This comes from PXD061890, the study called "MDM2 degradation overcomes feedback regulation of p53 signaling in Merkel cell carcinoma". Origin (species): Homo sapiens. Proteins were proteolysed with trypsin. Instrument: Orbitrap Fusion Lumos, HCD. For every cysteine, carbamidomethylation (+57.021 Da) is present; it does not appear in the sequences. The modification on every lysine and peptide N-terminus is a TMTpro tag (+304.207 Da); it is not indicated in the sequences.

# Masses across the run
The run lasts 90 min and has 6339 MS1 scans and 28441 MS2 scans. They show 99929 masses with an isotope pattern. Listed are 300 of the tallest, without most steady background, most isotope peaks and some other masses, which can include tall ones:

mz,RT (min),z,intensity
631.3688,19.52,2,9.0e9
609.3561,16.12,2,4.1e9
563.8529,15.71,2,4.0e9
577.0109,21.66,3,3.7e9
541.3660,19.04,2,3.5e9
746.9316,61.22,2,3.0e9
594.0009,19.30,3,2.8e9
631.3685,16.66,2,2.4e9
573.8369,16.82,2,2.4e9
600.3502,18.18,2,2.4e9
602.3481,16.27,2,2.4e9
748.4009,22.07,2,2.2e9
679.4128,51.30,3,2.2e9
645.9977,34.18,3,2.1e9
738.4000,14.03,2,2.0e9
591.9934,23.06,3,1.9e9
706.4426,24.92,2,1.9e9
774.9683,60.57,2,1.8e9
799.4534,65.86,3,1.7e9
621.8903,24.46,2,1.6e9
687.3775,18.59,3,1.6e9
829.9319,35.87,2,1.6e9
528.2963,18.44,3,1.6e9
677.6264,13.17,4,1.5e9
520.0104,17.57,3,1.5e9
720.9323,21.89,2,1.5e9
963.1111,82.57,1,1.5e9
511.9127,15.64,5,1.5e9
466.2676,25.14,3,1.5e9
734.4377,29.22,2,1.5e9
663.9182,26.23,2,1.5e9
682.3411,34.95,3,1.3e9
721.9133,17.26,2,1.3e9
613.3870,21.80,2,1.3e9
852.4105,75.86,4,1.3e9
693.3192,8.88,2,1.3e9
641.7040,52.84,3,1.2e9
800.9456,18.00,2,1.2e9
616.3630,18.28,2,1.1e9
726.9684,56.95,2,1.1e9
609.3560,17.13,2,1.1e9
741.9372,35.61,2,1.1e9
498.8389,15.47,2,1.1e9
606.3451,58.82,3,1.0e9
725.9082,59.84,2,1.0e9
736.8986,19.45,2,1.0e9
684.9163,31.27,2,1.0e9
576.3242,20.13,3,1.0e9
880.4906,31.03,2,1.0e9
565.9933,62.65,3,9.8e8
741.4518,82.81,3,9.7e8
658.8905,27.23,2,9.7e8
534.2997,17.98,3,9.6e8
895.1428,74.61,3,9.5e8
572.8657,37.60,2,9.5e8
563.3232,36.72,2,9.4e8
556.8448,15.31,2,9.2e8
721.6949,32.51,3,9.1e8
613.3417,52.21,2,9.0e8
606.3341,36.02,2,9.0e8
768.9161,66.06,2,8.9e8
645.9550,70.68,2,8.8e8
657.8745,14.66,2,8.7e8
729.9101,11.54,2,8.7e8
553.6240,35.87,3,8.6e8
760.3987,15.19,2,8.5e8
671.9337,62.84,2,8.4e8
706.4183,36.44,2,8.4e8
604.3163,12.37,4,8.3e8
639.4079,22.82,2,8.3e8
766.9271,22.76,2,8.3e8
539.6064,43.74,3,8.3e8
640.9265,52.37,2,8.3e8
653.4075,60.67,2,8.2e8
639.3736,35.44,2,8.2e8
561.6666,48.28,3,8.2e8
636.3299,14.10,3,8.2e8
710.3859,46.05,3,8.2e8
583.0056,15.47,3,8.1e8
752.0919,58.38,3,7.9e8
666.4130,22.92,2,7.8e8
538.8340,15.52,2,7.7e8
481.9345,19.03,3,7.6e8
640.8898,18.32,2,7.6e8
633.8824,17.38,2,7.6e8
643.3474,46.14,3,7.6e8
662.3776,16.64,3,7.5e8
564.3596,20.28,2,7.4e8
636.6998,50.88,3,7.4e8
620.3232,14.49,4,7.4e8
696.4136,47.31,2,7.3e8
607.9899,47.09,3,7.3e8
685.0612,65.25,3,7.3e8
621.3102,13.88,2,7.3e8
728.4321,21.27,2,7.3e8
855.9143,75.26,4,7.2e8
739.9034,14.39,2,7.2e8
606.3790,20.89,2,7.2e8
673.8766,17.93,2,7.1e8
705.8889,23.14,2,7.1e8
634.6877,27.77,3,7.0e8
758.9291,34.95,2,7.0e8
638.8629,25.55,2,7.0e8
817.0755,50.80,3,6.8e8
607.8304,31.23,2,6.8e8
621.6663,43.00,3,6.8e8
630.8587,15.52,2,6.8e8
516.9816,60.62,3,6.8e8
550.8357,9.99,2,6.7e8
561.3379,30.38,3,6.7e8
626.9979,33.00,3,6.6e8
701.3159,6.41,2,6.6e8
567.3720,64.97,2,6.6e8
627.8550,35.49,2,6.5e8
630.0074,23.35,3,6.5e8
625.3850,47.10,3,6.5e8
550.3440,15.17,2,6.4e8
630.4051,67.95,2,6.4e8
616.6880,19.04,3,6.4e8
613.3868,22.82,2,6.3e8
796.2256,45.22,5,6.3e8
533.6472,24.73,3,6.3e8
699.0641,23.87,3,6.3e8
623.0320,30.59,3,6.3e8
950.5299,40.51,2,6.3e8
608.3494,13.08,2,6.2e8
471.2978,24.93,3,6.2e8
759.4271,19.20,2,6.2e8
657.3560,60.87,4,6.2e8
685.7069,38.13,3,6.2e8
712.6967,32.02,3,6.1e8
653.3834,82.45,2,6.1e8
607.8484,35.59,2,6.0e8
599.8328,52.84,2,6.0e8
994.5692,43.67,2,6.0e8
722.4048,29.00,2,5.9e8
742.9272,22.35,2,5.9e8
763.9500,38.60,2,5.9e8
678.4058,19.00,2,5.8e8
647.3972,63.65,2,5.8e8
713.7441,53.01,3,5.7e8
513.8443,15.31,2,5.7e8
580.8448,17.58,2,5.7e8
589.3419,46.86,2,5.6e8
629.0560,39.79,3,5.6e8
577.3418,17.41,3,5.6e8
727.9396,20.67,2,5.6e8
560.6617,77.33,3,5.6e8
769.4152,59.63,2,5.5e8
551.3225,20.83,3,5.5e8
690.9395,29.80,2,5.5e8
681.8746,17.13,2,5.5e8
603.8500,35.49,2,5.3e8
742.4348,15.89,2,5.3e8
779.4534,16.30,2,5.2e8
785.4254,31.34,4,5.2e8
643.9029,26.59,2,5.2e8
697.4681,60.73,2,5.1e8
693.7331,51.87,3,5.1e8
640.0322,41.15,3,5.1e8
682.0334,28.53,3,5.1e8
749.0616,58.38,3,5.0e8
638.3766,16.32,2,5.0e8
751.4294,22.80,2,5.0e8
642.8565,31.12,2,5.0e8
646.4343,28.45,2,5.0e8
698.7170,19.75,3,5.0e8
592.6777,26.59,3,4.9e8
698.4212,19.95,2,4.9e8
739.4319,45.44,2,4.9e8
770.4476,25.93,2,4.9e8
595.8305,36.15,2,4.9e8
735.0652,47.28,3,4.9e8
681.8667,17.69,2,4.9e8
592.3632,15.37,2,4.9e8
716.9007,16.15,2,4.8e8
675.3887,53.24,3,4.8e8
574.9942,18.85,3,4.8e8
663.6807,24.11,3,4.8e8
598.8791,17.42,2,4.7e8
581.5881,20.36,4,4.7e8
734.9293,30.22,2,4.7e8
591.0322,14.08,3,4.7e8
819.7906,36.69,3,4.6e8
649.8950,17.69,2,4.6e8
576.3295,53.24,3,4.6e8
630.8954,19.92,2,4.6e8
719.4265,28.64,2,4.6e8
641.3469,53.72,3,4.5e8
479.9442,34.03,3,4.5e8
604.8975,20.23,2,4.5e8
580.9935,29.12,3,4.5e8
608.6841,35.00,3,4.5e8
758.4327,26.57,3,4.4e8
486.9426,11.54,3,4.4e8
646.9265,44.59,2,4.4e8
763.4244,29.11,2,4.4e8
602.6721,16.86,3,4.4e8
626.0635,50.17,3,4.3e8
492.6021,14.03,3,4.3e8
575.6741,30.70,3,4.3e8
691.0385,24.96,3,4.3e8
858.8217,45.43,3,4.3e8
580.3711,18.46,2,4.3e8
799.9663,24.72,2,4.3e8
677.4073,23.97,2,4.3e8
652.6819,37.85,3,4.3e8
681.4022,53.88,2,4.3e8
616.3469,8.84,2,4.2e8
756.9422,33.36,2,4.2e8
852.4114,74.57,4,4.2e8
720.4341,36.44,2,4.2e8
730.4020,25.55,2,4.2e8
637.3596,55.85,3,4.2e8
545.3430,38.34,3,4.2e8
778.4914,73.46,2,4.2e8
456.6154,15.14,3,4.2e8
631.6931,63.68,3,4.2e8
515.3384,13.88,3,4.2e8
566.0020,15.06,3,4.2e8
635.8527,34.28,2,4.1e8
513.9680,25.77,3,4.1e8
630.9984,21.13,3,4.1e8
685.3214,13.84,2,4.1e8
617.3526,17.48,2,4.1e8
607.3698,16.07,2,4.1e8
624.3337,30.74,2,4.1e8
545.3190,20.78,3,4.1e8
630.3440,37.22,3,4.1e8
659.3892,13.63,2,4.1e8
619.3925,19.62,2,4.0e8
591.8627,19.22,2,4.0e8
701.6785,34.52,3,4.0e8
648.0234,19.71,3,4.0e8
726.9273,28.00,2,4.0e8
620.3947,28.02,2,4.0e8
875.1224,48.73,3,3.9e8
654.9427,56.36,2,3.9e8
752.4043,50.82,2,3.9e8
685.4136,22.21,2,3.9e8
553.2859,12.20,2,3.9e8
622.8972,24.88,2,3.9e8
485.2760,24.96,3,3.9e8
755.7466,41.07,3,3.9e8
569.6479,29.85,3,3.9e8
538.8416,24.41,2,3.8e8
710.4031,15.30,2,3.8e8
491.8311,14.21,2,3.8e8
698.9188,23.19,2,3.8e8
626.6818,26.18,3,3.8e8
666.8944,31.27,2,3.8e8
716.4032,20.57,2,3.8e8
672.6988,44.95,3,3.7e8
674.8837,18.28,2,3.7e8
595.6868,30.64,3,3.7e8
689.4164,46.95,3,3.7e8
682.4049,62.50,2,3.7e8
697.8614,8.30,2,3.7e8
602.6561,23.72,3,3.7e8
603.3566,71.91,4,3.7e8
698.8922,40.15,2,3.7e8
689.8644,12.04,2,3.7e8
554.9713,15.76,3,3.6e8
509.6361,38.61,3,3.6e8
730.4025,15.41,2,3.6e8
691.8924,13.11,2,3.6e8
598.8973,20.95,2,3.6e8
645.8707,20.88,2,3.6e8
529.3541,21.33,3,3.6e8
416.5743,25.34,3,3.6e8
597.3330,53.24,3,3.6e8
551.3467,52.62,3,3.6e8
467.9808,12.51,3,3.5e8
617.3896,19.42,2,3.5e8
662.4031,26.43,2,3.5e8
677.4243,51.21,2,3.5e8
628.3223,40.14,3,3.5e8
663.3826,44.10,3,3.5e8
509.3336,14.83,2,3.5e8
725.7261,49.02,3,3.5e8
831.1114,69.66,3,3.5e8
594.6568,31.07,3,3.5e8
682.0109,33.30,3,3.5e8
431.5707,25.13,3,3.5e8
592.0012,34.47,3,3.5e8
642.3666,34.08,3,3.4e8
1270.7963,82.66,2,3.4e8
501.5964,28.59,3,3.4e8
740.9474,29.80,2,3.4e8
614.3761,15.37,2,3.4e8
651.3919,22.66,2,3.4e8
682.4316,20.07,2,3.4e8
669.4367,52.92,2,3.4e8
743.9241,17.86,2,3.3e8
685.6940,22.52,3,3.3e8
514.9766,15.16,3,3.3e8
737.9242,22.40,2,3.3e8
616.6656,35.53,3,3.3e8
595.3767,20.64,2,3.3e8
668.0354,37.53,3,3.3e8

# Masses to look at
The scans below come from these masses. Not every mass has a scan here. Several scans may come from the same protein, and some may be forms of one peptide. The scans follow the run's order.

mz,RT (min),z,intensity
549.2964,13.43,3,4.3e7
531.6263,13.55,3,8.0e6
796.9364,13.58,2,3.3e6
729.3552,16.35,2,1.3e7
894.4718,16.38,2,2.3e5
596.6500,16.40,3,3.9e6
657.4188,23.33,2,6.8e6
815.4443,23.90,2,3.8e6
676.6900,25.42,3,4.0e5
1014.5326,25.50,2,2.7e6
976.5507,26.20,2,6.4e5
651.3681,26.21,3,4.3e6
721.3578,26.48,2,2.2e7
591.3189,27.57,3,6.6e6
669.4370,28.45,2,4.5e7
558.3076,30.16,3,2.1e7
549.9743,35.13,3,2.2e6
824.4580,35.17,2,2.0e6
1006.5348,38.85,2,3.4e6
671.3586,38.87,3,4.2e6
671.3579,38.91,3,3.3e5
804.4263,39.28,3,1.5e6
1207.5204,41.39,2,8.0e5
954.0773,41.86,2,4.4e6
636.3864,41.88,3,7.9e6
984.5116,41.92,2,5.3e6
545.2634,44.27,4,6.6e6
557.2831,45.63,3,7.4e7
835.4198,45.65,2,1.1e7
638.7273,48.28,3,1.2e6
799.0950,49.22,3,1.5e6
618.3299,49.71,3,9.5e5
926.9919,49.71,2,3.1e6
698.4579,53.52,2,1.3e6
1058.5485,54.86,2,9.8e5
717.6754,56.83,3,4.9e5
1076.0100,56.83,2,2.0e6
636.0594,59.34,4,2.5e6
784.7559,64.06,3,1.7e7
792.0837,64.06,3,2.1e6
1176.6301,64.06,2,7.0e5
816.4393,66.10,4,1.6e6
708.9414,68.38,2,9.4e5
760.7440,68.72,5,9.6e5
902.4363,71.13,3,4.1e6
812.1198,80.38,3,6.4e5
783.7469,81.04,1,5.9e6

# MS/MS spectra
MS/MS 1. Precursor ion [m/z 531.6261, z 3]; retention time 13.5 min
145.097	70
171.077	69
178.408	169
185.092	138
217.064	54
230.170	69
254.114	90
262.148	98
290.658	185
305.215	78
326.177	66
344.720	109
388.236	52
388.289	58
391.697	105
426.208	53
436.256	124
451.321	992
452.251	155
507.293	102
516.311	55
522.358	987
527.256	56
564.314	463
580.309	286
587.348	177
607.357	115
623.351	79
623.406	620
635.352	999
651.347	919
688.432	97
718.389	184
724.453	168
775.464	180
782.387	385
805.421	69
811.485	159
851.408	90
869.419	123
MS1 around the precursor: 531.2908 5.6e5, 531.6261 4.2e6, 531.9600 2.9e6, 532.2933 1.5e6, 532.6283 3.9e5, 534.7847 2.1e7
Fragment annotation: 451.321 is y1 +K, 522.358 is y2 +A, 623.406 is y3 +T, 724.453 is y4 +T, 811.485 is y5 +S, 452.251 is b1 +M(+15.99), 580.309 is b3 +AG, 651.347 is b4 +A, 782.387 is b5 +M, 869.419 is b6 +S, 516.311 is b3-CH4SO, 587.348 is b4-CH4SO, 718.389 is b5-CH4SO, 805.421 is b6-CH4SO, 851.408 is b6-H2O, 623.351 is a4, 305.215 is intact tag
Top candidate: M(+15.99)AGAMSTTAK, probability 90%; or MAGAM(+15.99)STTAK, probability 10%

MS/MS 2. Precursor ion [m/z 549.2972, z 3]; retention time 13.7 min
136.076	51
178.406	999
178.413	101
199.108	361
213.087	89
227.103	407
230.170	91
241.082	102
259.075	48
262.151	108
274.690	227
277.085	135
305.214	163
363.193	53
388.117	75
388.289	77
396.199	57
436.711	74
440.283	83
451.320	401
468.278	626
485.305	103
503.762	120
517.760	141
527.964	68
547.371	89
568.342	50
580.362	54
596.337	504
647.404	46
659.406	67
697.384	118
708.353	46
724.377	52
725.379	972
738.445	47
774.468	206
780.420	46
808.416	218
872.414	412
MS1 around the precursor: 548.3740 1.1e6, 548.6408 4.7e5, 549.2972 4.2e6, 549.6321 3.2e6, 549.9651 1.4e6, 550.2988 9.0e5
Fragment annotation: 451.320 is y1 +K, 274.690 is y2^2 +P, 774.468 is y4 +PE, 468.278 is b1 +Y, 596.337 is b2 +Q, 725.379 is b3 +E, 872.414 is b4 +M(+15.99), 659.406 is y3-H2O, 708.353 is b3-NH3, 808.416 is b4-CH4SO, 440.283 is a1, 568.342 is a2, 697.384 is a3, 527.964 is p-CH4SO^3, 199.108 is PE-CO internal, 227.103 is PE internal, 259.075 is EM(+15.99)-H2O internal, 277.085 is EM(+15.99) internal, 136.076 is immonium Y, 305.214 is intact tag
Top candidate: YQEM(+15.99)PEPK, probability 99%

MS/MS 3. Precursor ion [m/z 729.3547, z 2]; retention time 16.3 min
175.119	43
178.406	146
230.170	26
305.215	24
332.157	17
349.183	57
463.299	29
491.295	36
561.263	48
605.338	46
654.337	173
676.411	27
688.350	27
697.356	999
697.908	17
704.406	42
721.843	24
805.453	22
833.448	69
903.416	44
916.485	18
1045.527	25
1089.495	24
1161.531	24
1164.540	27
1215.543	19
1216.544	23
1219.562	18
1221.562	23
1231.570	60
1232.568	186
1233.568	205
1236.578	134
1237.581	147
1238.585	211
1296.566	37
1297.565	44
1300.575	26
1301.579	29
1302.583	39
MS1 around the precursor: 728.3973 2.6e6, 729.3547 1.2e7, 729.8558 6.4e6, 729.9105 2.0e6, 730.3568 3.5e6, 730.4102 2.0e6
Fragment annotation: 175.119 is y1 +R, 349.183 is y3 +SS, 491.295 is b1 +W, 605.338 is b2 +N, 704.406 is b3 +V, 833.448 is b4 +E, 332.157 is y3-NH3, 561.263 is y5-CH4SO, 903.416 is y8-CH4SO, 916.485 is b5-CH4SO, 1045.527 is b6-CH4SO, 463.299 is a1, 676.411 is a3, 805.453 is a4, 697.356 is p-CH4SO^2, 305.215 is intact tag
Top candidate: WNVEM(+15.99)ESSR, probability 90%

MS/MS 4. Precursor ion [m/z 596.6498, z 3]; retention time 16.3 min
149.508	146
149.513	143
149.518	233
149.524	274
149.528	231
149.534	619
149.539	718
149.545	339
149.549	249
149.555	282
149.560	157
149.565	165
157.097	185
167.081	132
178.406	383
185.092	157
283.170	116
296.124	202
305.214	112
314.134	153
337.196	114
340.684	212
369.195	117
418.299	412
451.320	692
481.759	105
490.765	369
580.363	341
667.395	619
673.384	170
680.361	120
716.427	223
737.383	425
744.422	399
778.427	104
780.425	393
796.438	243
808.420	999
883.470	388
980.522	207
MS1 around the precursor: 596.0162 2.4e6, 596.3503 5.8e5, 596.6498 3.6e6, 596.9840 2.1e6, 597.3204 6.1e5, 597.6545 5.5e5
Fragment annotation: 451.320 is y1 +K, 580.363 is y2 +E, 667.395 is y3 +S, 796.438 is y4 +E, 883.470 is y5 +S, 980.522 is y6 +P, 490.765 is y6^2, 418.299 is b1 +L, 680.361 is b3 +M(+15.99)D, 737.383 is b4 +G, 808.420 is b5 +A, 778.427 is y4-H2O, 481.759 is y6-H2O^2, 673.384 is b4-CH4SO, 744.422 is b5-CH4SO, 780.425 is a5, 157.097 is PS-CO internal, 167.081 is PS-H2O internal, 185.092 is PS internal, 296.124 is PSE-H2O internal, 314.134 is PSE internal, 305.214 is intact tag
Top candidate: LM(+15.99)DGAPSESEK, probability 99%

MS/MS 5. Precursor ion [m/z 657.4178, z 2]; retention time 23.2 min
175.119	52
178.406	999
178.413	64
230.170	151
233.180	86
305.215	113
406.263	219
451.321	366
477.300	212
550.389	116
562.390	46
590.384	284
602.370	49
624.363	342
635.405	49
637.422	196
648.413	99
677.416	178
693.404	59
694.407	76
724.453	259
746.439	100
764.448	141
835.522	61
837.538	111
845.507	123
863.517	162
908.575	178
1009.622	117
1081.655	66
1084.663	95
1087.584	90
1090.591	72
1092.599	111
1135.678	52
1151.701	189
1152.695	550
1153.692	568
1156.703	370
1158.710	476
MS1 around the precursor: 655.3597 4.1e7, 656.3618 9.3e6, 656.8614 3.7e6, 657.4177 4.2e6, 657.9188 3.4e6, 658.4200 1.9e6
Fragment annotation: 451.321 is y1 +K, 550.389 is y2 +V, 637.422 is y3 +S, 724.453 is y4 +S, 837.538 is y5 +L, 908.575 is y6 +A, 406.263 is b1 +T, 477.300 is b2 +A, 590.384 is b3 +L, 677.416 is b4 +S, 764.448 is b5 +S, 863.517 is b6 +V, 746.439 is b5-H2O, 845.507 is b6-H2O, 562.390 is a3, 835.522 is a6, 648.413 is p-H2O^2, 305.215 is intact tag
Top candidate: TALSSVK, probability 99%

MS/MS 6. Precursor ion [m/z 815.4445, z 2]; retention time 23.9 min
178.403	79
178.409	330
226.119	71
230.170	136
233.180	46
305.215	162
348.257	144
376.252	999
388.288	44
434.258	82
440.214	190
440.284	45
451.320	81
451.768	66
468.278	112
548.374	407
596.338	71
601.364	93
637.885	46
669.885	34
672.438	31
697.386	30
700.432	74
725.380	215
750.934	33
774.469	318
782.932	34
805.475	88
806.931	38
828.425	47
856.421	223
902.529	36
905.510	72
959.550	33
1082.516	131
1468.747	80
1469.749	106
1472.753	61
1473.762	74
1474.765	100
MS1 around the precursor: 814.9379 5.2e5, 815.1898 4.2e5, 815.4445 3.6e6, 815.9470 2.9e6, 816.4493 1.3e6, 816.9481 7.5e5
Against scan 2, this peptide measures about 16.00 Da lighter. The peaks in common include that scan's b1, b2, b3, y1 and y4. Shifted by that mass: scan 2's b4 to 856.421.
Fragment annotation: 451.320 is y1 +K, 548.374 is y2 +P, 774.469 is y4 +PE, 905.510 is y5 +M, 468.278 is b1 +Y, 596.338 is b2 +Q, 725.380 is b3 +E, 856.421 is b4 +M, 1082.516 is b6 +PE, 440.284 is a1, 697.386 is a3, 828.425 is a4, 806.931 is p-NH3^2, 305.215 is intact tag
Top candidate: YQEMPEPK, probability 99%

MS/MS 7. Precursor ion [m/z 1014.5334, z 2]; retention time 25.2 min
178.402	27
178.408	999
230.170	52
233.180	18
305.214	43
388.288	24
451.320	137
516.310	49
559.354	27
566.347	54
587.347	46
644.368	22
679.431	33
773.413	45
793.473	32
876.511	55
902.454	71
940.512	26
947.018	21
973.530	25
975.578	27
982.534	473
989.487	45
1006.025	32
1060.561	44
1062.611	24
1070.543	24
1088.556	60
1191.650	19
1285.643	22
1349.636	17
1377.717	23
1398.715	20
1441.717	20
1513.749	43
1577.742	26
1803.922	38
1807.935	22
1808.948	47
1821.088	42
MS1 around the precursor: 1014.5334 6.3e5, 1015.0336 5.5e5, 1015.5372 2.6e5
Fragment annotation: 451.320 is y1 +K, 566.347 is y2 +D, 679.431 is y3 +L, 793.473 is y4 +N, 940.512 is y5 +M(+15.99), 1441.717 is y10, 516.310 is b2 +PN, 587.347 is b3 +A, 644.368 is b4 +G, 773.413 is b5 +E, 902.454 is b6 +E, 989.487 is b7 +S, 1088.556 is b8 +V, 1349.636 is b10 +M(+15.99)N, 1577.742 is b12 +LD, 876.511 is y5-CH4SO, 975.578 is y6-CH4SO, 1062.611 is y7-CH4SO, 1191.650 is y8-CH4SO, 1377.717 is y10-CH4SO, 1070.543 is b8-H2O, 1285.643 is b10-CH4SO, 1398.715 is b11-CH4SO, 1513.749 is b12-CH4SO, 559.354 is a3, 1060.561 is a8, 982.534 is p-CH4SO^2, 1006.025 is p-NH3^2, 305.214 is intact tag
Top candidate: PNAGEESVM(+15.99)NLDK, probability 99%

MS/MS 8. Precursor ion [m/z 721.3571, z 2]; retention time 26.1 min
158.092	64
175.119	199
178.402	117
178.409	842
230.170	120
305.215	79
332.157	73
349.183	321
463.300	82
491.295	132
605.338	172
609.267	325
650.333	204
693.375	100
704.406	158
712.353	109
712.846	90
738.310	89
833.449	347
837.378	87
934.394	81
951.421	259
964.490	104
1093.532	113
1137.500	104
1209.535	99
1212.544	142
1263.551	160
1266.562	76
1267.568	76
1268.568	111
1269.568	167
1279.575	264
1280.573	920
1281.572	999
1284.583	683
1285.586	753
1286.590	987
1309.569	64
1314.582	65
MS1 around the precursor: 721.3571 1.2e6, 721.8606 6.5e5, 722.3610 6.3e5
Compared with scan 3, the neutral mass is about 16.00 Da lighter. Recurring here: that scan's b1, b2, b3, b4, y1 and y3.
Fragment annotation: 175.119 is y1 +R, 349.183 is y3 +SS, 609.267 is y5 +ME, 738.310 is y6 +E, 837.378 is y7 +V, 951.421 is y8 +N, 491.295 is b1 +W, 605.338 is b2 +N, 704.406 is b3 +V, 833.449 is b4 +E, 964.490 is b5 +M, 1093.532 is b6 +E, 158.092 is y1-NH3, 332.157 is y3-NH3, 934.394 is y8-NH3, 463.300 is a1, 712.353 is p-H2O^2, 712.846 is p-NH3^2, 305.215 is intact tag
Top candidate: WNVEMESSR, probability 99%

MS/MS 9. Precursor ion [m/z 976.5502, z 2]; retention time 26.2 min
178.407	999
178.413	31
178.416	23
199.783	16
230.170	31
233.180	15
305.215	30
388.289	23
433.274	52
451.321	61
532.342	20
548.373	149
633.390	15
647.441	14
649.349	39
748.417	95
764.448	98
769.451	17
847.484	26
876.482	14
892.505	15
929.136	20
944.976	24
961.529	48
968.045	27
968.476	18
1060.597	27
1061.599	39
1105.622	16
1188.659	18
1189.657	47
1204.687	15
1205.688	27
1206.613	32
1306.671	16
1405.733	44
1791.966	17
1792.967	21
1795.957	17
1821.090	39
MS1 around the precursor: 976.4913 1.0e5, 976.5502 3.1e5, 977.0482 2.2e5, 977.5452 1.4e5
Fragment annotation: 451.321 is y1 +K, 764.448 is y4 +PTD, 892.505 is y5 +Q, 1105.622 is y7 +NV, 1204.687 is y8 +V, 649.349 is b4, 748.417 is b5 +V, 847.484 is b6 +V, 961.529 is b7 +N, 1060.597 is b8 +V, 1188.659 is b9 +Q, 968.045 is p-NH3^2, 305.215 is intact tag
Top candidate: SEGAVVNVQPTDK, probability 99%

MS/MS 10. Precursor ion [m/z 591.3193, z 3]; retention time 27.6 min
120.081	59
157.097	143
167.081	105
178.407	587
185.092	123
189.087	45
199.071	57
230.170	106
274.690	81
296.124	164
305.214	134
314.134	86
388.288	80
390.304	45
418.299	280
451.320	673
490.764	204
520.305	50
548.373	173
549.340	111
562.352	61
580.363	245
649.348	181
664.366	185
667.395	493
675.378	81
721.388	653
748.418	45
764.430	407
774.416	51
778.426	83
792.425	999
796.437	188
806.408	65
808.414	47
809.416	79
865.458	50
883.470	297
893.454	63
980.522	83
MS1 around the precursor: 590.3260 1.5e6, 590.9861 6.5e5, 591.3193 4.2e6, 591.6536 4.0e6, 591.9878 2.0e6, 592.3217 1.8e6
Against scan 4, the neutral mass is about 15.99 Da lighter. The peaks in common include scan 4's b1, y1, y2, y3, y4, y5, y6 and y6^2. Shifted by that mass: that scan's b3 to 664.366, b4 to 721.388, b5 to 792.425.
Fragment annotation: 451.320 is y1 +K, 580.363 is y2 +E, 667.395 is y3 +S, 796.437 is y4 +E, 883.470 is y5 +S, 980.522 is y6 +P, 490.764 is y6^2, 418.299 is b1 +L, 549.340 is b2 +M, 664.366 is b3 +D, 721.388 is b4 +G, 792.425 is b5 +A, 562.352 is y2-H2O, 778.426 is y4-H2O, 865.458 is y5-H2O, 774.416 is b5-H2O, 390.304 is a1, 764.430 is a5, 157.097 is PS-CO internal, 167.081 is PS-H2O internal, 185.092 is PS internal, 296.124 is PSE-H2O internal, 314.134 is PSE internal, 305.214 is intact tag
Top candidate: LMDGAPSESEK, probability 99%

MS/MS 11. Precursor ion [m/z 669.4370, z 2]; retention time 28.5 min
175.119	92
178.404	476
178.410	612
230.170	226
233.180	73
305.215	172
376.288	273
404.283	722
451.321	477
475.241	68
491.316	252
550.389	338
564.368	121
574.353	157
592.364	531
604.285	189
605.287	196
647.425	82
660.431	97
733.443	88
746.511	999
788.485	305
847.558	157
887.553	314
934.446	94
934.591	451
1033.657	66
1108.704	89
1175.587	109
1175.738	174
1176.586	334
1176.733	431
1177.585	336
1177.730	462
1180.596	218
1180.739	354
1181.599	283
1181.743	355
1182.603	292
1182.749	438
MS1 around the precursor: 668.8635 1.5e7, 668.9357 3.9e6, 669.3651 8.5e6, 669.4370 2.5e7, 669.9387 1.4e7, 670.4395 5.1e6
Fragment annotation: 451.321 is y1 +K, 550.389 is y2 +V, 746.511 is y4 +PV, 847.558 is y5 +T, 934.591 is y6 +S, 404.283 is b1 +V, 491.316 is b2 +S, 592.364 is b3 +T, 788.485 is b5 +PV, 887.553 is b6 +V, 574.353 is b3-H2O, 376.288 is a1, 564.368 is a3, 660.431 is p-H2O^2, 305.215 is intact tag
Top candidate: VSTPVVK, probability 99%

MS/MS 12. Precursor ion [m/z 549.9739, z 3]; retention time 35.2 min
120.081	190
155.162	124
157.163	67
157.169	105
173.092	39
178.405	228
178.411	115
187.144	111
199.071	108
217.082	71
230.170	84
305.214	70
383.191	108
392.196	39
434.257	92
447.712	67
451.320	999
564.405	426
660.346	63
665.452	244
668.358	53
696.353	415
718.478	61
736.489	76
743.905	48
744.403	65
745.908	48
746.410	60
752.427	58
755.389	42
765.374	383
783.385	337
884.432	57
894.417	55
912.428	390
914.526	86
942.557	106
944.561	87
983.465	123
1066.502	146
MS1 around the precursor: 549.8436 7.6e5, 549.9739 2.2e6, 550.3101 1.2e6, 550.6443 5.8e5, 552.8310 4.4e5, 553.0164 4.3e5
Fragment annotation: 451.320 is y1 +K, 564.405 is y2 +L, 665.452 is y3 +T, 736.489 is y4 +A, 434.257 is b1 +E, 696.353 is b3 +DF, 783.385 is b4 +S, 912.428 is b5 +E, 983.465 is b6 +A, 718.478 is y4-H2O, 765.374 is b4-H2O, 894.417 is b5-H2O, 1066.502 is b7-H2O, 668.358 is a3, 755.389 is a4, 884.432 is a5, 173.092 is AT internal, 199.071 is SE-H2O internal, 217.082 is SE internal, 120.081 is immonium F, 305.214 is intact tag
Top candidate: EDFSEATLK, probability 99%

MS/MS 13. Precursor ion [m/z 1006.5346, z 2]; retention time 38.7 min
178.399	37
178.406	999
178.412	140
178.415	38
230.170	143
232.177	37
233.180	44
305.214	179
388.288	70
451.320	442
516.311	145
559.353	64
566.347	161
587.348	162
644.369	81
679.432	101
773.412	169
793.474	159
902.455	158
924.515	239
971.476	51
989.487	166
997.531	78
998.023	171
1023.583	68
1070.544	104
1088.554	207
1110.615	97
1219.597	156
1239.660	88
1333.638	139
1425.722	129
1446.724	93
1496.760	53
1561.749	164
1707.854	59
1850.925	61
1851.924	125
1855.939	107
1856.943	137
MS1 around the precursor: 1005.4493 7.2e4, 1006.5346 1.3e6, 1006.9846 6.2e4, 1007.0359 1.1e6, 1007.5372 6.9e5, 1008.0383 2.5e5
Against scan 7, the neutral mass is about 16.00 Da lighter. The peaks in common include that scan's b5, b6, b7, b8, y1, y2, y3 and y4. Moved by the same mass: that scan's b10 to 1333.638, b12 to 1561.749, y5 to 924.515, y10 to 1425.722.
Fragment annotation: 451.320 is y1 +K, 566.347 is y2 +D, 679.432 is y3 +L, 793.474 is y4 +N, 924.515 is y5 +M, 1023.583 is y6 +V, 1110.615 is y7 +S, 1239.660 is y8 +E, 1425.722 is y10 +GE, 1496.760 is y11 +A, 516.311 is b2 +PN, 587.348 is b3 +A, 644.369 is b4 +G, 773.412 is b5 +E, 902.455 is b6 +E, 989.487 is b7 +S, 1088.554 is b8 +V, 1219.597 is b9 +M, 1333.638 is b10 +N, 1446.724 is b11 +L, 1561.749 is b12 +D, 971.476 is b7-H2O, 1070.544 is b8-H2O, 559.353 is a3, 997.531 is p-H2O^2, 998.023 is p-NH3^2, 305.214 is intact tag
Top candidate: PNAGEESVMNLDK, probability 99%

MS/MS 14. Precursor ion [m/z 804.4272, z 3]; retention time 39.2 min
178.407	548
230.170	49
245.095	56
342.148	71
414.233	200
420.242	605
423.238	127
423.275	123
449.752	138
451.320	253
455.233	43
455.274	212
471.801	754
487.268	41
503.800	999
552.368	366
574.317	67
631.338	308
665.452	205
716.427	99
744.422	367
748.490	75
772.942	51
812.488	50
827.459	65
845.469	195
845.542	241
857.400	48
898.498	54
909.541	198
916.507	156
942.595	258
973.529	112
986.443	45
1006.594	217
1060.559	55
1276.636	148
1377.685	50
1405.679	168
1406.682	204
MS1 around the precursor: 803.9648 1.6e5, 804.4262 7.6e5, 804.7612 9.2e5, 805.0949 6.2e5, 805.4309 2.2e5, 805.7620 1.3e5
Fragment annotation: 451.320 is y1 +K, 552.368 is y2 +T, 665.452 is y3 +L, 812.488 is y4 +M(+15.99), 909.541 is y5 +P, 455.274 is y5^2, 1006.594 is y6 +P, 503.800 is y6^2, 420.242 is b1 +D, 574.317 is b3 +PG, 631.338 is b4 +G, 744.422 is b5 +I, 845.469 is b6 +T, 916.507 is b7 +A, 973.529 is b8 +G, 1060.559 is b9 +S, 1276.636 is b11 +TD, 1405.679 is b12 +E, 748.490 is y4-CH4SO, 845.542 is y5-CH4SO, 423.275 is y5-CH4SO^2, 942.595 is y6-CH4SO, 471.801 is y6-CH4SO^2, 827.459 is b6-H2O, 898.498 is b7-H2O, 716.427 is a5, 1377.685 is a12, 245.095 is PM(+15.99) internal, 342.148 is PPM(+15.99) internal, 455.233 is PPM(+15.99)L internal, 1406.682 is b12+i
Top candidate: DPGGITAGSTDEPPM(+15.99)LTK, probability 99%

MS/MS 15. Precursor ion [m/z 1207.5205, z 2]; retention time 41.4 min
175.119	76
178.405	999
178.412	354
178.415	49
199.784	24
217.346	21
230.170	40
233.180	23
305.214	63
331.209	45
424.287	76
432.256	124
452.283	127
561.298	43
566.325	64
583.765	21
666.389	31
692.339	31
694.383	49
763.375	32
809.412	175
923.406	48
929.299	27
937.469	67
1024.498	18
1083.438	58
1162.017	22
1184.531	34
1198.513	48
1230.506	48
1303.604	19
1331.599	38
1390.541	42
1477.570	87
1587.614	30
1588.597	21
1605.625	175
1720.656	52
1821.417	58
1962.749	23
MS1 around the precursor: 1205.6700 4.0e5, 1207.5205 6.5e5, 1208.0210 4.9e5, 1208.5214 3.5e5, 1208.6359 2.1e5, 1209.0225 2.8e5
Fragment annotation: 175.119 is y1 +R, 331.209 is y3 +GV, 432.256 is y4 +T, 561.298 is y5 +E, 692.339 is y6 +M, 763.375 is y7 +A, 923.406 is y8 +C, 1083.438 is y9 +C, 1230.506 is y10 +F, 1390.541 is y11 +C, 1477.570 is y12 +S, 1605.625 is y13 +Q, 1720.656 is y14 +D, 1962.749 is y16 +NQ, 452.283 is b1 +F, 566.325 is b2 +N, 694.383 is b3 +Q, 809.412 is b4 +D, 937.469 is b5 +Q, 1024.498 is b6 +S, 1184.531 is b7 +C, 1331.599 is b8 +F, 1587.614 is y13-H2O, 1588.597 is y13-NH3, 424.287 is a1, 666.389 is a3, 1303.604 is a8, 1198.513 is p-H2O^2, 305.214 is intact tag
Top candidate: FNQDQSCFCCAMETGVR, probability 99%

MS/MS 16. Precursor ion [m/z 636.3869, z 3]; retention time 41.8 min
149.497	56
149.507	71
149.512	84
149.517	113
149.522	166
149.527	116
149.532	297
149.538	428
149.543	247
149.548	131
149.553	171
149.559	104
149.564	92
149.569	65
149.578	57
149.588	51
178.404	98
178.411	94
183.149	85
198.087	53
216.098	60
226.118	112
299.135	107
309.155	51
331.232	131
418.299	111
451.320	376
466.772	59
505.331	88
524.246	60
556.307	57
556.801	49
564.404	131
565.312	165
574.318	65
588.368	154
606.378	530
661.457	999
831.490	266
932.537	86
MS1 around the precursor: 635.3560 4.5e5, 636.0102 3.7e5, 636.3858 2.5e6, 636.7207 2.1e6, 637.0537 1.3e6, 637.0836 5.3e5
Fragment annotation: 451.320 is y1 +K, 564.404 is y2 +I, 661.457 is y3 +P, 331.232 is y3^2, 418.299 is b1 +I, 505.331 is b2 +S, 606.378 is b3 +T, 831.490 is b5 +PQ, 932.537 is b6 +T, 588.368 is b3-H2O, 198.087 is TN-H2O internal, 216.098 is TN internal, 226.118 is PQ internal
Top candidate: ISTPQTNTVPIK, probability 99%

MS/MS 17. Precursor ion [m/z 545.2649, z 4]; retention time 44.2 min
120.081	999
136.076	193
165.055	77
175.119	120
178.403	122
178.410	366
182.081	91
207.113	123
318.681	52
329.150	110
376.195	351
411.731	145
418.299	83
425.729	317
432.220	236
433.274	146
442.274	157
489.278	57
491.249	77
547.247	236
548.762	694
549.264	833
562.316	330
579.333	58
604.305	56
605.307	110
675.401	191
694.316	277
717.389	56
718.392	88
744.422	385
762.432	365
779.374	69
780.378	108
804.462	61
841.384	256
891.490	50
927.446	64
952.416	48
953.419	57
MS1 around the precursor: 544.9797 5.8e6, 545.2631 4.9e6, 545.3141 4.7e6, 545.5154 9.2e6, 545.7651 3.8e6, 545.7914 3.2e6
Fragment annotation: 175.119 is y1 +R, 432.220 is y3 +QE, 547.247 is y4 +D, 694.316 is y5 +F, 841.384 is y6 +F, 442.274 is b1 +H, 579.333 is b2 +H, 318.681 is b3^2 +G, 376.195 is b4^2 +D, 425.729 is b5^2 +V, 491.249 is b6^2 +M, 548.762 is b7^2 +D, 605.307 is b8^2 +L, 952.416 is y7-NH3, 120.081 is immonium F, 549.264 is b7^2+i, 953.419 is y7-NH3+i
Top candidate: HHGDVMDLQFFDQER, probability 99%

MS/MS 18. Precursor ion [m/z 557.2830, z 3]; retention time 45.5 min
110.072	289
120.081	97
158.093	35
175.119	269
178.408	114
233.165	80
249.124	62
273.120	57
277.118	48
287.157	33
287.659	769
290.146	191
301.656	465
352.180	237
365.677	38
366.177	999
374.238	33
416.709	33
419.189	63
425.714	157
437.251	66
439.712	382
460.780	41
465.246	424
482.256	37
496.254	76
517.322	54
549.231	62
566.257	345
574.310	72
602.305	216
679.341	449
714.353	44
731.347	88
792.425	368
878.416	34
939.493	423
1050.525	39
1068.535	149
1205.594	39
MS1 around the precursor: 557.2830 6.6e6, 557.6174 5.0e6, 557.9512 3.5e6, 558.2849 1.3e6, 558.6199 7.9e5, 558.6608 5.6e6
Fragment annotation: 175.119 is y1 +R, 290.146 is y2 +D, 419.189 is y3 +E, 566.257 is y4 +F, 679.341 is y5 +I, 792.425 is y6 +L, 939.493 is y7 +F, 1068.535 is y8 +E, 1205.594 is y9 +H, 465.246 is b1 +C, 602.305 is b2 +H, 301.656 is b2^2, 731.347 is b3 +E, 366.177 is b3^2, 878.416 is b4 +F, 439.712 is b4^2, 496.254 is b5^2 +L, 158.093 is y1-NH3, 273.120 is y2-NH3, 549.231 is y4-NH3, 1050.525 is y8-H2O, 437.251 is a1, 574.310 is a2, 249.124 is EF-CO internal, 277.118 is EF internal, 110.072 is immonium H, 120.081 is immonium F
Top candidate: CHEFLIFEDR, probability 99%

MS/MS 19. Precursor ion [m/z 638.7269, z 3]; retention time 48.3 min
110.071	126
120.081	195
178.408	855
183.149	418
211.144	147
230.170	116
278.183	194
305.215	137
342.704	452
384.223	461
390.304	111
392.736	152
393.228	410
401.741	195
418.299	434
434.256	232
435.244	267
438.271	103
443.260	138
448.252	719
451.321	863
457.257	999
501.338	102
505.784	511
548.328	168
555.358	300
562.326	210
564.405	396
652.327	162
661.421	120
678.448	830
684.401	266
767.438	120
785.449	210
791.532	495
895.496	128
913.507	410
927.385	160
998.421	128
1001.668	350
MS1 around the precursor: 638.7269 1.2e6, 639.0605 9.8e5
Fragment annotation: 451.321 is y1 +K, 564.405 is y2 +L, 678.448 is y3 +N, 791.532 is y4 +L, 1001.668 is y6 +PL, 501.338 is y6^2, 418.299 is b1 +I, 555.358 is b2 +H, 278.183 is b2^2, 684.401 is b3 +E, 342.704 is b3^2, 785.449 is b4 +T, 393.228 is b4^2, 913.507 is b5 +Q, 457.257 is b5^2, 505.784 is b6^2 +P, 562.326 is b7^2 +L, 661.421 is y3-NH3, 767.438 is b4-H2O, 384.223 is b4-H2O^2, 895.496 is b5-H2O, 448.252 is b5-H2O^2, 390.304 is a1, 183.149 is PL-CO internal, 211.144 is PL internal, 438.271 is PLLN internal, 110.071 is immonium H, 305.215 is intact tag
Top candidate: IHETQPLLNLK, probability 99%

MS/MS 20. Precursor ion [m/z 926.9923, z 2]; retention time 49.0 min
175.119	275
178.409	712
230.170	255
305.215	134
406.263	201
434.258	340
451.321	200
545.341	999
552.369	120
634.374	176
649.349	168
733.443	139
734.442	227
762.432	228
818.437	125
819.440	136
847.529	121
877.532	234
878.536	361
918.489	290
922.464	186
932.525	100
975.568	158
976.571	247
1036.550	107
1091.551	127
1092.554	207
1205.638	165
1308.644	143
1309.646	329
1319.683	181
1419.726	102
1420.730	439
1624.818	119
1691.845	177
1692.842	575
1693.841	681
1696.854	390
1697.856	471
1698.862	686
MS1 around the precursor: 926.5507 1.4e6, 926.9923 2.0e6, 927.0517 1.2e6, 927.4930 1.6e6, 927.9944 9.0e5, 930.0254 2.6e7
Fragment annotation: 175.119 is y1 +R, 545.341 is y5, 818.437 is y8 +SAD, 1091.551 is y10 +CL, 1419.726 is y13 +TNL, 434.258 is b1 +E, 649.349 is b3 +TN, 762.432 is b4 +L, 922.464 is b5 +C, 1308.644 is b9, 406.263 is a1, 734.442 is a4, 305.215 is intact tag
Top candidate: ETNLCLSADVSLAR, probability 99%
Looks chimeric with: TVEVLEPEVTK [z=2] - 451.321 is y1, 552.369 is y2, 634.374 is b3, 733.443 is b4, 877.532 is y5, 975.568 is b6

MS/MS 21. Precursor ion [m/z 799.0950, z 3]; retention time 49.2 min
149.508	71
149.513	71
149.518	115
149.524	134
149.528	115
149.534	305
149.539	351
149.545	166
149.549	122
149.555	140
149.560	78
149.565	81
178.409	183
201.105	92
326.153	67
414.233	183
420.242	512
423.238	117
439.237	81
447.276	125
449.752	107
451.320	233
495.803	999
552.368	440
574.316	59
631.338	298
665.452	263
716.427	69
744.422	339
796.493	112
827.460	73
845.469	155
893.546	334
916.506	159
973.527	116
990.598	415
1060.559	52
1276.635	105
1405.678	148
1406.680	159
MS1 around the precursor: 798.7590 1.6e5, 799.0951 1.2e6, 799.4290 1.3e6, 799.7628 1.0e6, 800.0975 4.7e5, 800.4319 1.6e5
Against scan 14, this peptide measures about 16.00 Da lighter. Recurring here: that scan's b7, b8, b9, b11, b12, y1, y2 and y3. Moved by the same mass, divided by the ion's charge: that scan's y4 to 796.493, y5 to 893.546, y5^2 to 447.276, y6 to 990.598, y6^2 to 495.803.
Fragment annotation: 451.320 is y1 +K, 552.368 is y2 +T, 665.452 is y3 +L, 796.493 is y4 +M, 893.546 is y5 +P, 447.276 is y5^2, 990.598 is y6 +P, 495.803 is y6^2, 420.242 is b1 +D, 574.316 is b3 +PG, 631.338 is b4 +G, 744.422 is b5 +I, 845.469 is b6 +T, 916.506 is b7 +A, 973.527 is b8 +G, 1060.559 is b9 +S, 1276.635 is b11 +TD, 1405.678 is b12 +E, 827.460 is b6-H2O, 716.427 is a5, 326.153 is PPM internal, 439.237 is PPML internal, 1406.680 is b12+i
Top candidate: DPGGITAGSTDEPPMLTK, probability 99%

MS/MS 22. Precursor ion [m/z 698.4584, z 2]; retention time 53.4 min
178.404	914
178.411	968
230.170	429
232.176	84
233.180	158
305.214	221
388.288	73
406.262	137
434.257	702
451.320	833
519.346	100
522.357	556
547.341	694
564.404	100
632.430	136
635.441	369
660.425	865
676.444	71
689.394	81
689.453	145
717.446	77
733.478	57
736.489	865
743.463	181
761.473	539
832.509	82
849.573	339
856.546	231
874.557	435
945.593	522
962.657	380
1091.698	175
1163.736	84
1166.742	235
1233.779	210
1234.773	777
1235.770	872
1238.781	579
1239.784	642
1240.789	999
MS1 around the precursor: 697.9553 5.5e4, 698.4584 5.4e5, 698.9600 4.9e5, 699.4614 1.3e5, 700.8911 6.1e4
Fragment annotation: 451.320 is y1 +K, 522.357 is y2 +A, 635.441 is y3 +L, 736.489 is y4 +T, 849.573 is y5 +I, 962.657 is y6 +L, 434.257 is b1 +E, 547.341 is b2 +L, 660.425 is b3 +I, 761.473 is b4 +T, 874.557 is b5 +L, 945.593 is b6 +A, 743.463 is b4-H2O, 856.546 is b5-H2O, 406.262 is a1, 519.346 is a2, 632.430 is a3, 733.478 is a4, 689.453 is p-H2O^2, 305.214 is intact tag
Top candidate: ELITLAK, probability 99%

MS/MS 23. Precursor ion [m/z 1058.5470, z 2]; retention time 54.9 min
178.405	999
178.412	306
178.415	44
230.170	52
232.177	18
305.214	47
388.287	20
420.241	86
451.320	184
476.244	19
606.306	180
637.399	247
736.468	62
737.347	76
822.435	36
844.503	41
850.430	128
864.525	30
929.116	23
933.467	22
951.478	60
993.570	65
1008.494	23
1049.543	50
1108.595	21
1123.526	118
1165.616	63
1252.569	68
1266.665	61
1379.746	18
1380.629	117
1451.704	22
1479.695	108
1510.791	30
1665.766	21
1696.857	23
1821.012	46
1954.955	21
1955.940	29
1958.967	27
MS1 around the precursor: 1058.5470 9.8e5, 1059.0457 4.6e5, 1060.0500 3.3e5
Fragment annotation: 451.320 is y1 +K, 637.399 is y2 +W, 736.468 is y3 +V, 864.525 is y4 +Q, 993.570 is y5 +E, 1108.595 is y6 +D, 1165.616 is y7 +G, 1266.665 is y8 +T, 1379.746 is y9 +L, 1510.791 is y10 +M, 1696.857 is y12 +AD, 420.241 is b1 +D, 606.306 is b3 +AD, 737.347 is b4 +M, 850.430 is b5 +L, 951.478 is b6 +T, 1008.494 is b7 +G, 1123.526 is b8 +D, 1252.569 is b9 +E, 1380.629 is b10 +Q, 1479.695 is b11 +V, 1665.766 is b12 +W, 933.467 is b6-H2O, 822.435 is a5, 1451.704 is a11, 1049.543 is p-H2O^2, 305.214 is intact tag
Top candidate: DADMLTGDEQVWK, probability 99%

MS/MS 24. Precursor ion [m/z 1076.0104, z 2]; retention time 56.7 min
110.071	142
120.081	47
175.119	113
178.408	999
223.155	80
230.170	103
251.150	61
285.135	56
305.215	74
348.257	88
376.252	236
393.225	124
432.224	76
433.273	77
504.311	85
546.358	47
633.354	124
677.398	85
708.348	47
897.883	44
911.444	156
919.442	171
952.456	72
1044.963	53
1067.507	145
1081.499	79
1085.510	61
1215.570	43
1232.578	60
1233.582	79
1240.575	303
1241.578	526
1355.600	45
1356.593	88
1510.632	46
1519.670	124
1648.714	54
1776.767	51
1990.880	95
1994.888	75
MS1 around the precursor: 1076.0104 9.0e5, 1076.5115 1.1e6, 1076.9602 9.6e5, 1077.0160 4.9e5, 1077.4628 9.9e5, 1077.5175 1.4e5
Fragment annotation: 175.119 is y1 +R, 393.225 is y3 +FA, 708.348 is y5 +WE, 919.442 is y7 +PN, 1240.575 is y10 +SSF, 1355.600 is y11 +D, 376.252 is b1 +A, 504.311 is b2 +Q, 633.354 is b3 +E, 911.444 is b5 +YD, 1085.510 is b7 +SS, 1232.578 is b8 +F, 348.257 is a1, 120.081 is immonium F, 305.215 is intact tag, 1233.582 is b8+i
Top candidate: AQEYDSSFPNWEFAR, probability 99%

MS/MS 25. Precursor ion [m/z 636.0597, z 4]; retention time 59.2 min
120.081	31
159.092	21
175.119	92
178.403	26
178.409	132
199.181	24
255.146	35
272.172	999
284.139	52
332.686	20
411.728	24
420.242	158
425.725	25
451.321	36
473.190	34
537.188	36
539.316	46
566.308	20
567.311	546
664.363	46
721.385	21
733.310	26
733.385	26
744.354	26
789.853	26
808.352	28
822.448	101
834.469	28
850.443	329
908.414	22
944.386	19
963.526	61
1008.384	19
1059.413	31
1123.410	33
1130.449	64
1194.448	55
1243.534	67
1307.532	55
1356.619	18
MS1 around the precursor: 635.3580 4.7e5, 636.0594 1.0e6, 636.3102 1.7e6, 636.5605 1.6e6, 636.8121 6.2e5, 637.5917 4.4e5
Fragment annotation: 175.119 is y1 +R, 272.172 is y2 +P, 808.352 is y6, 733.310 is y12^2, 789.853 is y13^2 +L, 420.242 is b1 +D, 567.311 is b2 +F, 664.363 is b3 +P, 850.443 is b4 +W, 963.526 is b5 +I, 255.146 is y2-NH3, 744.354 is y6-CH4SO, 539.316 is a2, 822.448 is a4, 284.139 is PW internal, 537.188 is HM(+15.99)HD internal, 120.081 is immonium F, 159.092 is immonium W
Top candidate: DFPWILADEQDVHM(+15.99)HDPR, probability 99%

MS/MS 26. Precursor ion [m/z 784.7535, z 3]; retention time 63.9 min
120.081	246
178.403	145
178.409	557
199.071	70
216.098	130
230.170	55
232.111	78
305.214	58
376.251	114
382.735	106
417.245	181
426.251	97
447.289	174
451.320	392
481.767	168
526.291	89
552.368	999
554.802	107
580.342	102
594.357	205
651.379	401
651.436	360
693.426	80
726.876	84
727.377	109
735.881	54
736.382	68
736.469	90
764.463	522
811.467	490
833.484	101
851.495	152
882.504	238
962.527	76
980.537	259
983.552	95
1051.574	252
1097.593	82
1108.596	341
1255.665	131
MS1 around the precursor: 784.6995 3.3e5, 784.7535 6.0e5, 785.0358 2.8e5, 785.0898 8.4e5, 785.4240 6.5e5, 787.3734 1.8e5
Fragment annotation: 451.320 is y1 +K, 552.368 is y2 +T, 651.436 is y3 +V, 811.467 is y4 +C, 882.504 is y5 +A, 983.552 is y6 +T, 1097.593 is y7 +N, 376.251 is b1 +A, 447.289 is b2 +A, 594.357 is b3 +F, 651.379 is b4 +G, 764.463 is b5 +L, 851.495 is b6 +S, 980.537 is b7 +E, 1051.574 is b8 +A, 1108.596 is b9 +G, 1255.665 is b10 +F, 833.484 is b6-H2O, 962.527 is b7-H2O, 736.469 is a5, 216.098 is NT internal, 120.081 is immonium F, 305.214 is intact tag
Top candidate: AAFGLSEAGFNTACVTK, probability 99%

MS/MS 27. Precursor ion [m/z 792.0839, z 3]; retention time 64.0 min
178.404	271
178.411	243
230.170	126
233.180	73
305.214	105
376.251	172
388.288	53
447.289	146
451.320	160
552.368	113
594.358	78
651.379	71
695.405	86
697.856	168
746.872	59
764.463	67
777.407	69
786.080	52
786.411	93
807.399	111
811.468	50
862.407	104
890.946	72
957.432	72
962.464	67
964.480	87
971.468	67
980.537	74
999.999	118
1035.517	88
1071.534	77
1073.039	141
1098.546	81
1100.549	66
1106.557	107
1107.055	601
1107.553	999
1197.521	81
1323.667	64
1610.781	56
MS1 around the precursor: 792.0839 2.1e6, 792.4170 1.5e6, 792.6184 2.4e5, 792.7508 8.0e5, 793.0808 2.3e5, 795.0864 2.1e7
Fragment annotation: no assignments
Top candidate: no confident match

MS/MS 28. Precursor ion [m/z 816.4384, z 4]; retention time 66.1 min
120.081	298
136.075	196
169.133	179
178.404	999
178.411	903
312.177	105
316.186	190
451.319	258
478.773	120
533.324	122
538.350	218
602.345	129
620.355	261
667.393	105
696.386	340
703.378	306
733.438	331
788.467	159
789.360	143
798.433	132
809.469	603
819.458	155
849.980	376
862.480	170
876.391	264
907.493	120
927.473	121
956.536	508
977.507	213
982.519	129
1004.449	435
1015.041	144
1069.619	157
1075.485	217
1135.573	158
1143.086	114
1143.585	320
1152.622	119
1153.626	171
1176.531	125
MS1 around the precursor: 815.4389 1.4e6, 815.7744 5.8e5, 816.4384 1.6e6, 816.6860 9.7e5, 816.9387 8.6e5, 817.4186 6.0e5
Fragment annotation: 451.319 is y1 +K, 538.350 is y2 +S, 667.393 is y3 +E, 798.433 is y4 +M, 927.473 is y5 +E, 849.980 is y9^2, 907.493 is y10^2 +D, 533.324 is b2 +EV, 620.355 is b3 +S, 733.438 is b4 +I, 862.480 is b5 +E, 977.507 is b6 +D, 1135.573 is b8 +TG, 602.345 is b3-H2O
Top candidate: EVSIEDTGVDVDPEKLEMESK with an M+1 precursor, probability 99%

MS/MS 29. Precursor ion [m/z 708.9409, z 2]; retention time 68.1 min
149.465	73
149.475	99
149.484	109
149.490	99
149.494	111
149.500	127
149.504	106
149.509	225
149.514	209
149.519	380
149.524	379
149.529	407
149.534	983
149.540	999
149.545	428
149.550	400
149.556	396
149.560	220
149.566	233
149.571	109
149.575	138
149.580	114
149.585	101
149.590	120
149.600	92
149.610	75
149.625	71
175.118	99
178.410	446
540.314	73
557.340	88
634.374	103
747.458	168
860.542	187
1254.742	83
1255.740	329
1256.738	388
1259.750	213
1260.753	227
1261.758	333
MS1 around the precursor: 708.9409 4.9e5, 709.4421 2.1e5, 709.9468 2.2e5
Fragment annotation: 175.118 is y1 +R, 557.340 is y5, 634.374 is b3 +SLE, 747.458 is b4 +L, 860.542 is b5 +I, 540.314 is y5-NH3
Top candidate: SLELIPLTAR, probability 90%

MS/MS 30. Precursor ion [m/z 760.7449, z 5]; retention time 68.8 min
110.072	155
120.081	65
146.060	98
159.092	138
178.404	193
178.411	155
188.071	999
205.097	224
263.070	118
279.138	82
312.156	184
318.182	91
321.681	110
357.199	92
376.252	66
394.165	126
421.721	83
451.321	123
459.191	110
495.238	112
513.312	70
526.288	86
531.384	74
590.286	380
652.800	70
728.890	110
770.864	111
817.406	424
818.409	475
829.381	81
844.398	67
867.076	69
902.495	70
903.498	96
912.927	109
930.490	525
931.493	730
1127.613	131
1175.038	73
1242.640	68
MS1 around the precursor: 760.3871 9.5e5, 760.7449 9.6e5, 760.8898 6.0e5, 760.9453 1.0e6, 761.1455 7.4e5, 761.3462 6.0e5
Fragment annotation: 205.097 is y1 +W, 318.182 is y2 +L, 376.252 is b1 +A, 513.312 is b2 +H, 321.681 is b3^2 +E, 357.199 is b4^2 +A, 421.721 is b5^2 +E, 495.238 is b6^2 +M(+15.99), 652.800 is b8^2 +WE, 770.864 is b10^2 +VH, 844.398 is b11^2 +F, 912.927 is b12^2 +H, 1175.038 is b17^2, 829.381 is b18^3 +H, 867.076 is b19^3 +L, 110.072 is immonium H, 120.081 is immonium F, 159.092 is immonium W
Top candidate: AHEAEM(+15.99)WEVHFHPSNPEHLFTCSEDGSLW, probability 98%

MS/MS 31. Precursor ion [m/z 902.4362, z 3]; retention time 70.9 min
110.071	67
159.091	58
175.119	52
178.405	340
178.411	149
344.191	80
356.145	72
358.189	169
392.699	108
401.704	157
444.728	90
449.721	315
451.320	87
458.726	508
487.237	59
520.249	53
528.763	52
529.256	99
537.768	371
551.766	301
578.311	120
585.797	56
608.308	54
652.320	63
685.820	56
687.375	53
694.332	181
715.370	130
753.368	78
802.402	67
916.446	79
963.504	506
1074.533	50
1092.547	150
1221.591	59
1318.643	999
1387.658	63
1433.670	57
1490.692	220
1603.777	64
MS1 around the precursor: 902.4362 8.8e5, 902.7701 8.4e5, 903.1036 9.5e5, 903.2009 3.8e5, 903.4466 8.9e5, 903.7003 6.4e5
Fragment annotation: 175.119 is y1 +R, 652.320 is y5, 753.368 is y6 +T, 963.504 is y8 +PL, 1092.547 is y9 +E, 1221.591 is y10 +E, 1318.643 is y11 +P, 1433.670 is y12 +D, 1490.692 is y13 +G, 1603.777 is y14 +L, 578.311 is b3 +ESG, 715.370 is b4 +H, 358.189 is b4^2, 802.402 is b5 +S, 401.704 is b5^2, 916.446 is b6 +N, 458.726 is b6^2, 551.766 is b7^2 +W, 608.308 is b8^2 +L, 1387.658 is b10 +GD, 694.332 is b10^2, 1074.533 is y9-H2O, 537.768 is y9-H2O^2, 392.699 is b5-H2O^2, 449.721 is b6-H2O^2, 685.820 is b10-NH3^2, 687.375 is a4, 356.145 is PEE internal, 110.071 is immonium H, 159.091 is immonium W
Top candidate: ESGHSNWLGDPEEPLTGFSWR, probability 99%

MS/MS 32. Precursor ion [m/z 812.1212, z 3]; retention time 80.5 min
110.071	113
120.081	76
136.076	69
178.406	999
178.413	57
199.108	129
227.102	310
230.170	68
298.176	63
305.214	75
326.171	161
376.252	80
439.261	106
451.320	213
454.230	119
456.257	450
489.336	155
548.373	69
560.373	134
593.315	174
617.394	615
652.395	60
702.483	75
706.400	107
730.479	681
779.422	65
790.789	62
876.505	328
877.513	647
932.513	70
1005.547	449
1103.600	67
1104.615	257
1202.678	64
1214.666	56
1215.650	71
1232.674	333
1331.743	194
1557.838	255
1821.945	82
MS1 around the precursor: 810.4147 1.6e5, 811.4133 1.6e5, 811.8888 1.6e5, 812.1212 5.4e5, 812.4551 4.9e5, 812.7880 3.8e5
Fragment annotation: 456.257 is y4, 593.315 is y5 +H, 706.400 is y6 +L, 876.505 is y8 +GL, 1005.547 is y9 +E, 1104.615 is y10 +V, 1232.674 is y11 +Q, 1331.743 is y12 +V, 1557.838 is y14 +PE, 779.422 is y14^2, 376.252 is b1 +A, 489.336 is b2 +L, 560.373 is b3 +A, 617.394 is b4 +G, 730.479 is b5 +L, 877.513 is b6 +M(+15.99), 1103.600 is b8 +PE, 1202.678 is b9 +V, 1214.666 is y11-H2O, 1215.650 is y11-NH3, 702.483 is a5, 790.789 is p-CH4SO^3, 199.108 is PE-CO internal, 227.102 is PE internal, 326.171 is PEV internal, 454.230 is PEVQ internal, 110.071 is immonium H, 305.214 is intact tag
Top candidate: ALAGLM(+15.99)PEVQVEGLLHPSPR, probability 99%

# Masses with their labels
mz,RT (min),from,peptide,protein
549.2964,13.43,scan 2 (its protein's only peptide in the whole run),YQEM(+15.99)PEPK,NSMAF (rests on one peptide)
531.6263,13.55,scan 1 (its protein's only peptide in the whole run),M(+15.99)AGAMSTTAK (site uncertain),CHMP2B (rests on one peptide)
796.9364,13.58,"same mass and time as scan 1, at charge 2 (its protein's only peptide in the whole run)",M(+15.99)AGAMSTTAK (site uncertain),CHMP2B (rests on one peptide)
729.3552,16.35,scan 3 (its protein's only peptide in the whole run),WNVEM(+15.99)ESSR,IWS1 (rests on one peptide)
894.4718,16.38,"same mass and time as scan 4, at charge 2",LM(+15.99)DGAPSESEK,SMYD3
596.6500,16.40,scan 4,LM(+15.99)DGAPSESEK,SMYD3
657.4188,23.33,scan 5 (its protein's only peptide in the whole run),TALSSVK,CKAP2 (rests on one peptide)
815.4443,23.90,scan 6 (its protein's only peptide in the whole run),YQEMPEPK,NSMAF (rests on one peptide)
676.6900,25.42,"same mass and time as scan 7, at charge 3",PNAGEESVM(+15.99)NLDK,SDHA
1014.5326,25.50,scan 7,PNAGEESVM(+15.99)NLDK,SDHA
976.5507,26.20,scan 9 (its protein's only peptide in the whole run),SEGAVVNVQPTDK,IGSF3 (rests on one peptide)
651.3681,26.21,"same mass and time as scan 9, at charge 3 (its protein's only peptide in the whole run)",SEGAVVNVQPTDK,IGSF3 (rests on one peptide)
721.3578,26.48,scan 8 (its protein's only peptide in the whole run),WNVEMESSR,IWS1 (rests on one peptide)
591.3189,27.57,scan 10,LMDGAPSESEK,SMYD3
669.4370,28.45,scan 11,VSTPVVK,WAC
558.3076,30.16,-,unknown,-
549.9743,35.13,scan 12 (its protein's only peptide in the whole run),EDFSEATLK,TP53I3 (rests on one peptide)
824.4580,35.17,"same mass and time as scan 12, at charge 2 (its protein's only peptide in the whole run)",EDFSEATLK,TP53I3 (rests on one peptide)
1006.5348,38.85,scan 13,PNAGEESVMNLDK,SDHA
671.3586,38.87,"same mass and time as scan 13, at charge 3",PNAGEESVMNLDK,SDHA
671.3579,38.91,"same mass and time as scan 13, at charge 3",PNAGEESVMNLDK,SDHA
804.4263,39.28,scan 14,DPGGITAGSTDEPPM(+15.99)LTK,BCL7C
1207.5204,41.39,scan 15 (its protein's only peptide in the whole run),FNQDQSCFCCAMETGVR,WDR45 (rests on one peptide)
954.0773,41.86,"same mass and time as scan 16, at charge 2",ISTPQTNTVPIK,WAC
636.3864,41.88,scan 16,ISTPQTNTVPIK,WAC
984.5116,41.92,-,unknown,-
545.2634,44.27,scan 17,HHGDVMDLQFFDQER,NUP43
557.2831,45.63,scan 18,CHEFLIFEDR,UMPS
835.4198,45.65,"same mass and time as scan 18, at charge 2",CHEFLIFEDR,UMPS
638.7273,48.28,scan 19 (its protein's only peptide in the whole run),IHETQPLLNLK,PCGF1 (rests on one peptide)
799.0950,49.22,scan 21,DPGGITAGSTDEPPMLTK,BCL7C
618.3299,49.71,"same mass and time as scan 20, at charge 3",ETNLCLSADVSLAR,UMPS
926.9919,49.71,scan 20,ETNLCLSADVSLAR,UMPS
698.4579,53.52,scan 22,ELITLAK,UMPS
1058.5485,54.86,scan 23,DADMLTGDEQVWK,SMYD3
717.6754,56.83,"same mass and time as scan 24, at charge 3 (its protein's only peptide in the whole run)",AQEYDSSFPNWEFAR,KIF2C (rests on one peptide)
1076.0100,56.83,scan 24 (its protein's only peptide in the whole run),AQEYDSSFPNWEFAR,KIF2C (rests on one peptide)
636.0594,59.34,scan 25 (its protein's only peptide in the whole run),DFPWILADEQDVHM(+15.99)HDPR,MAD2L2 (rests on one peptide)
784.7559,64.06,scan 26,AAFGLSEAGFNTACVTK,SDHA
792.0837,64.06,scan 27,unknown,-
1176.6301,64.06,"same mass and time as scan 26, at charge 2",AAFGLSEAGFNTACVTK,SDHA
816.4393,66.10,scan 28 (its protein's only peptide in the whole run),EVSIEDTGVDVDPEKLEMESK with an M+1 precursor,CKAP2 (rests on one peptide)
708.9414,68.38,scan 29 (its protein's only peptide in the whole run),SLELIPLTAR,RALGAPA2 (rests on one peptide)
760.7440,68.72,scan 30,AHEAEM(+15.99)WEVHFHPSNPEHLFTCSEDGSLW,NUP43
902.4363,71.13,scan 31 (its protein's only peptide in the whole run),ESGHSNWLGDPEEPLTGFSWR,ATL3 (rests on one peptide)
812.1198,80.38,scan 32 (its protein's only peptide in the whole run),ALAGLM(+15.99)PEVQVEGLLHPSPR,SMUG1 (rests on one peptide)
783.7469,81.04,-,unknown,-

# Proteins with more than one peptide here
- Scans 4, 10 and 23: 2 peptides of Histone-lysine N-methyltransferase SMYD3 (SMYD3, Q9H7B4). These scans cover residues 112-122 and 272-284 of its 428 residues.
- Scans 5 and 28: 2 peptides of Cytoskeleton-associated protein 2 (CKAP2, Q8WWK9). These scans cover residues 295-301 and 532-552 of its 683 residues.
- Scans 7, 13 and 26: 2 peptides of Succinate dehydrogenase [ubiquinone] flavoprotein subunit, mitochondrial (SDHA, P31040). These scans cover residues 76-92 and 486-498 of its 664 residues.
- Scans 11 and 16: 2 peptides of WW domain-containing adapter protein with coiled-coil (WAC, Q9BTA9). These scans cover residues 455-466 and 480-486 of its 647 residues.
- Scans 17 and 30: 2 peptides of Nucleoporin Nup43 (NUP43, Q8NFH3). These scans cover residues 73-87 and 259-287 of its 380 residues.
- Scans 18, 20 and 22: 3 peptides of Uridine 5'-monophosphate synthase (UMPS, P11172). These scans cover residues 251-264 and 297-313 of its 480 residues.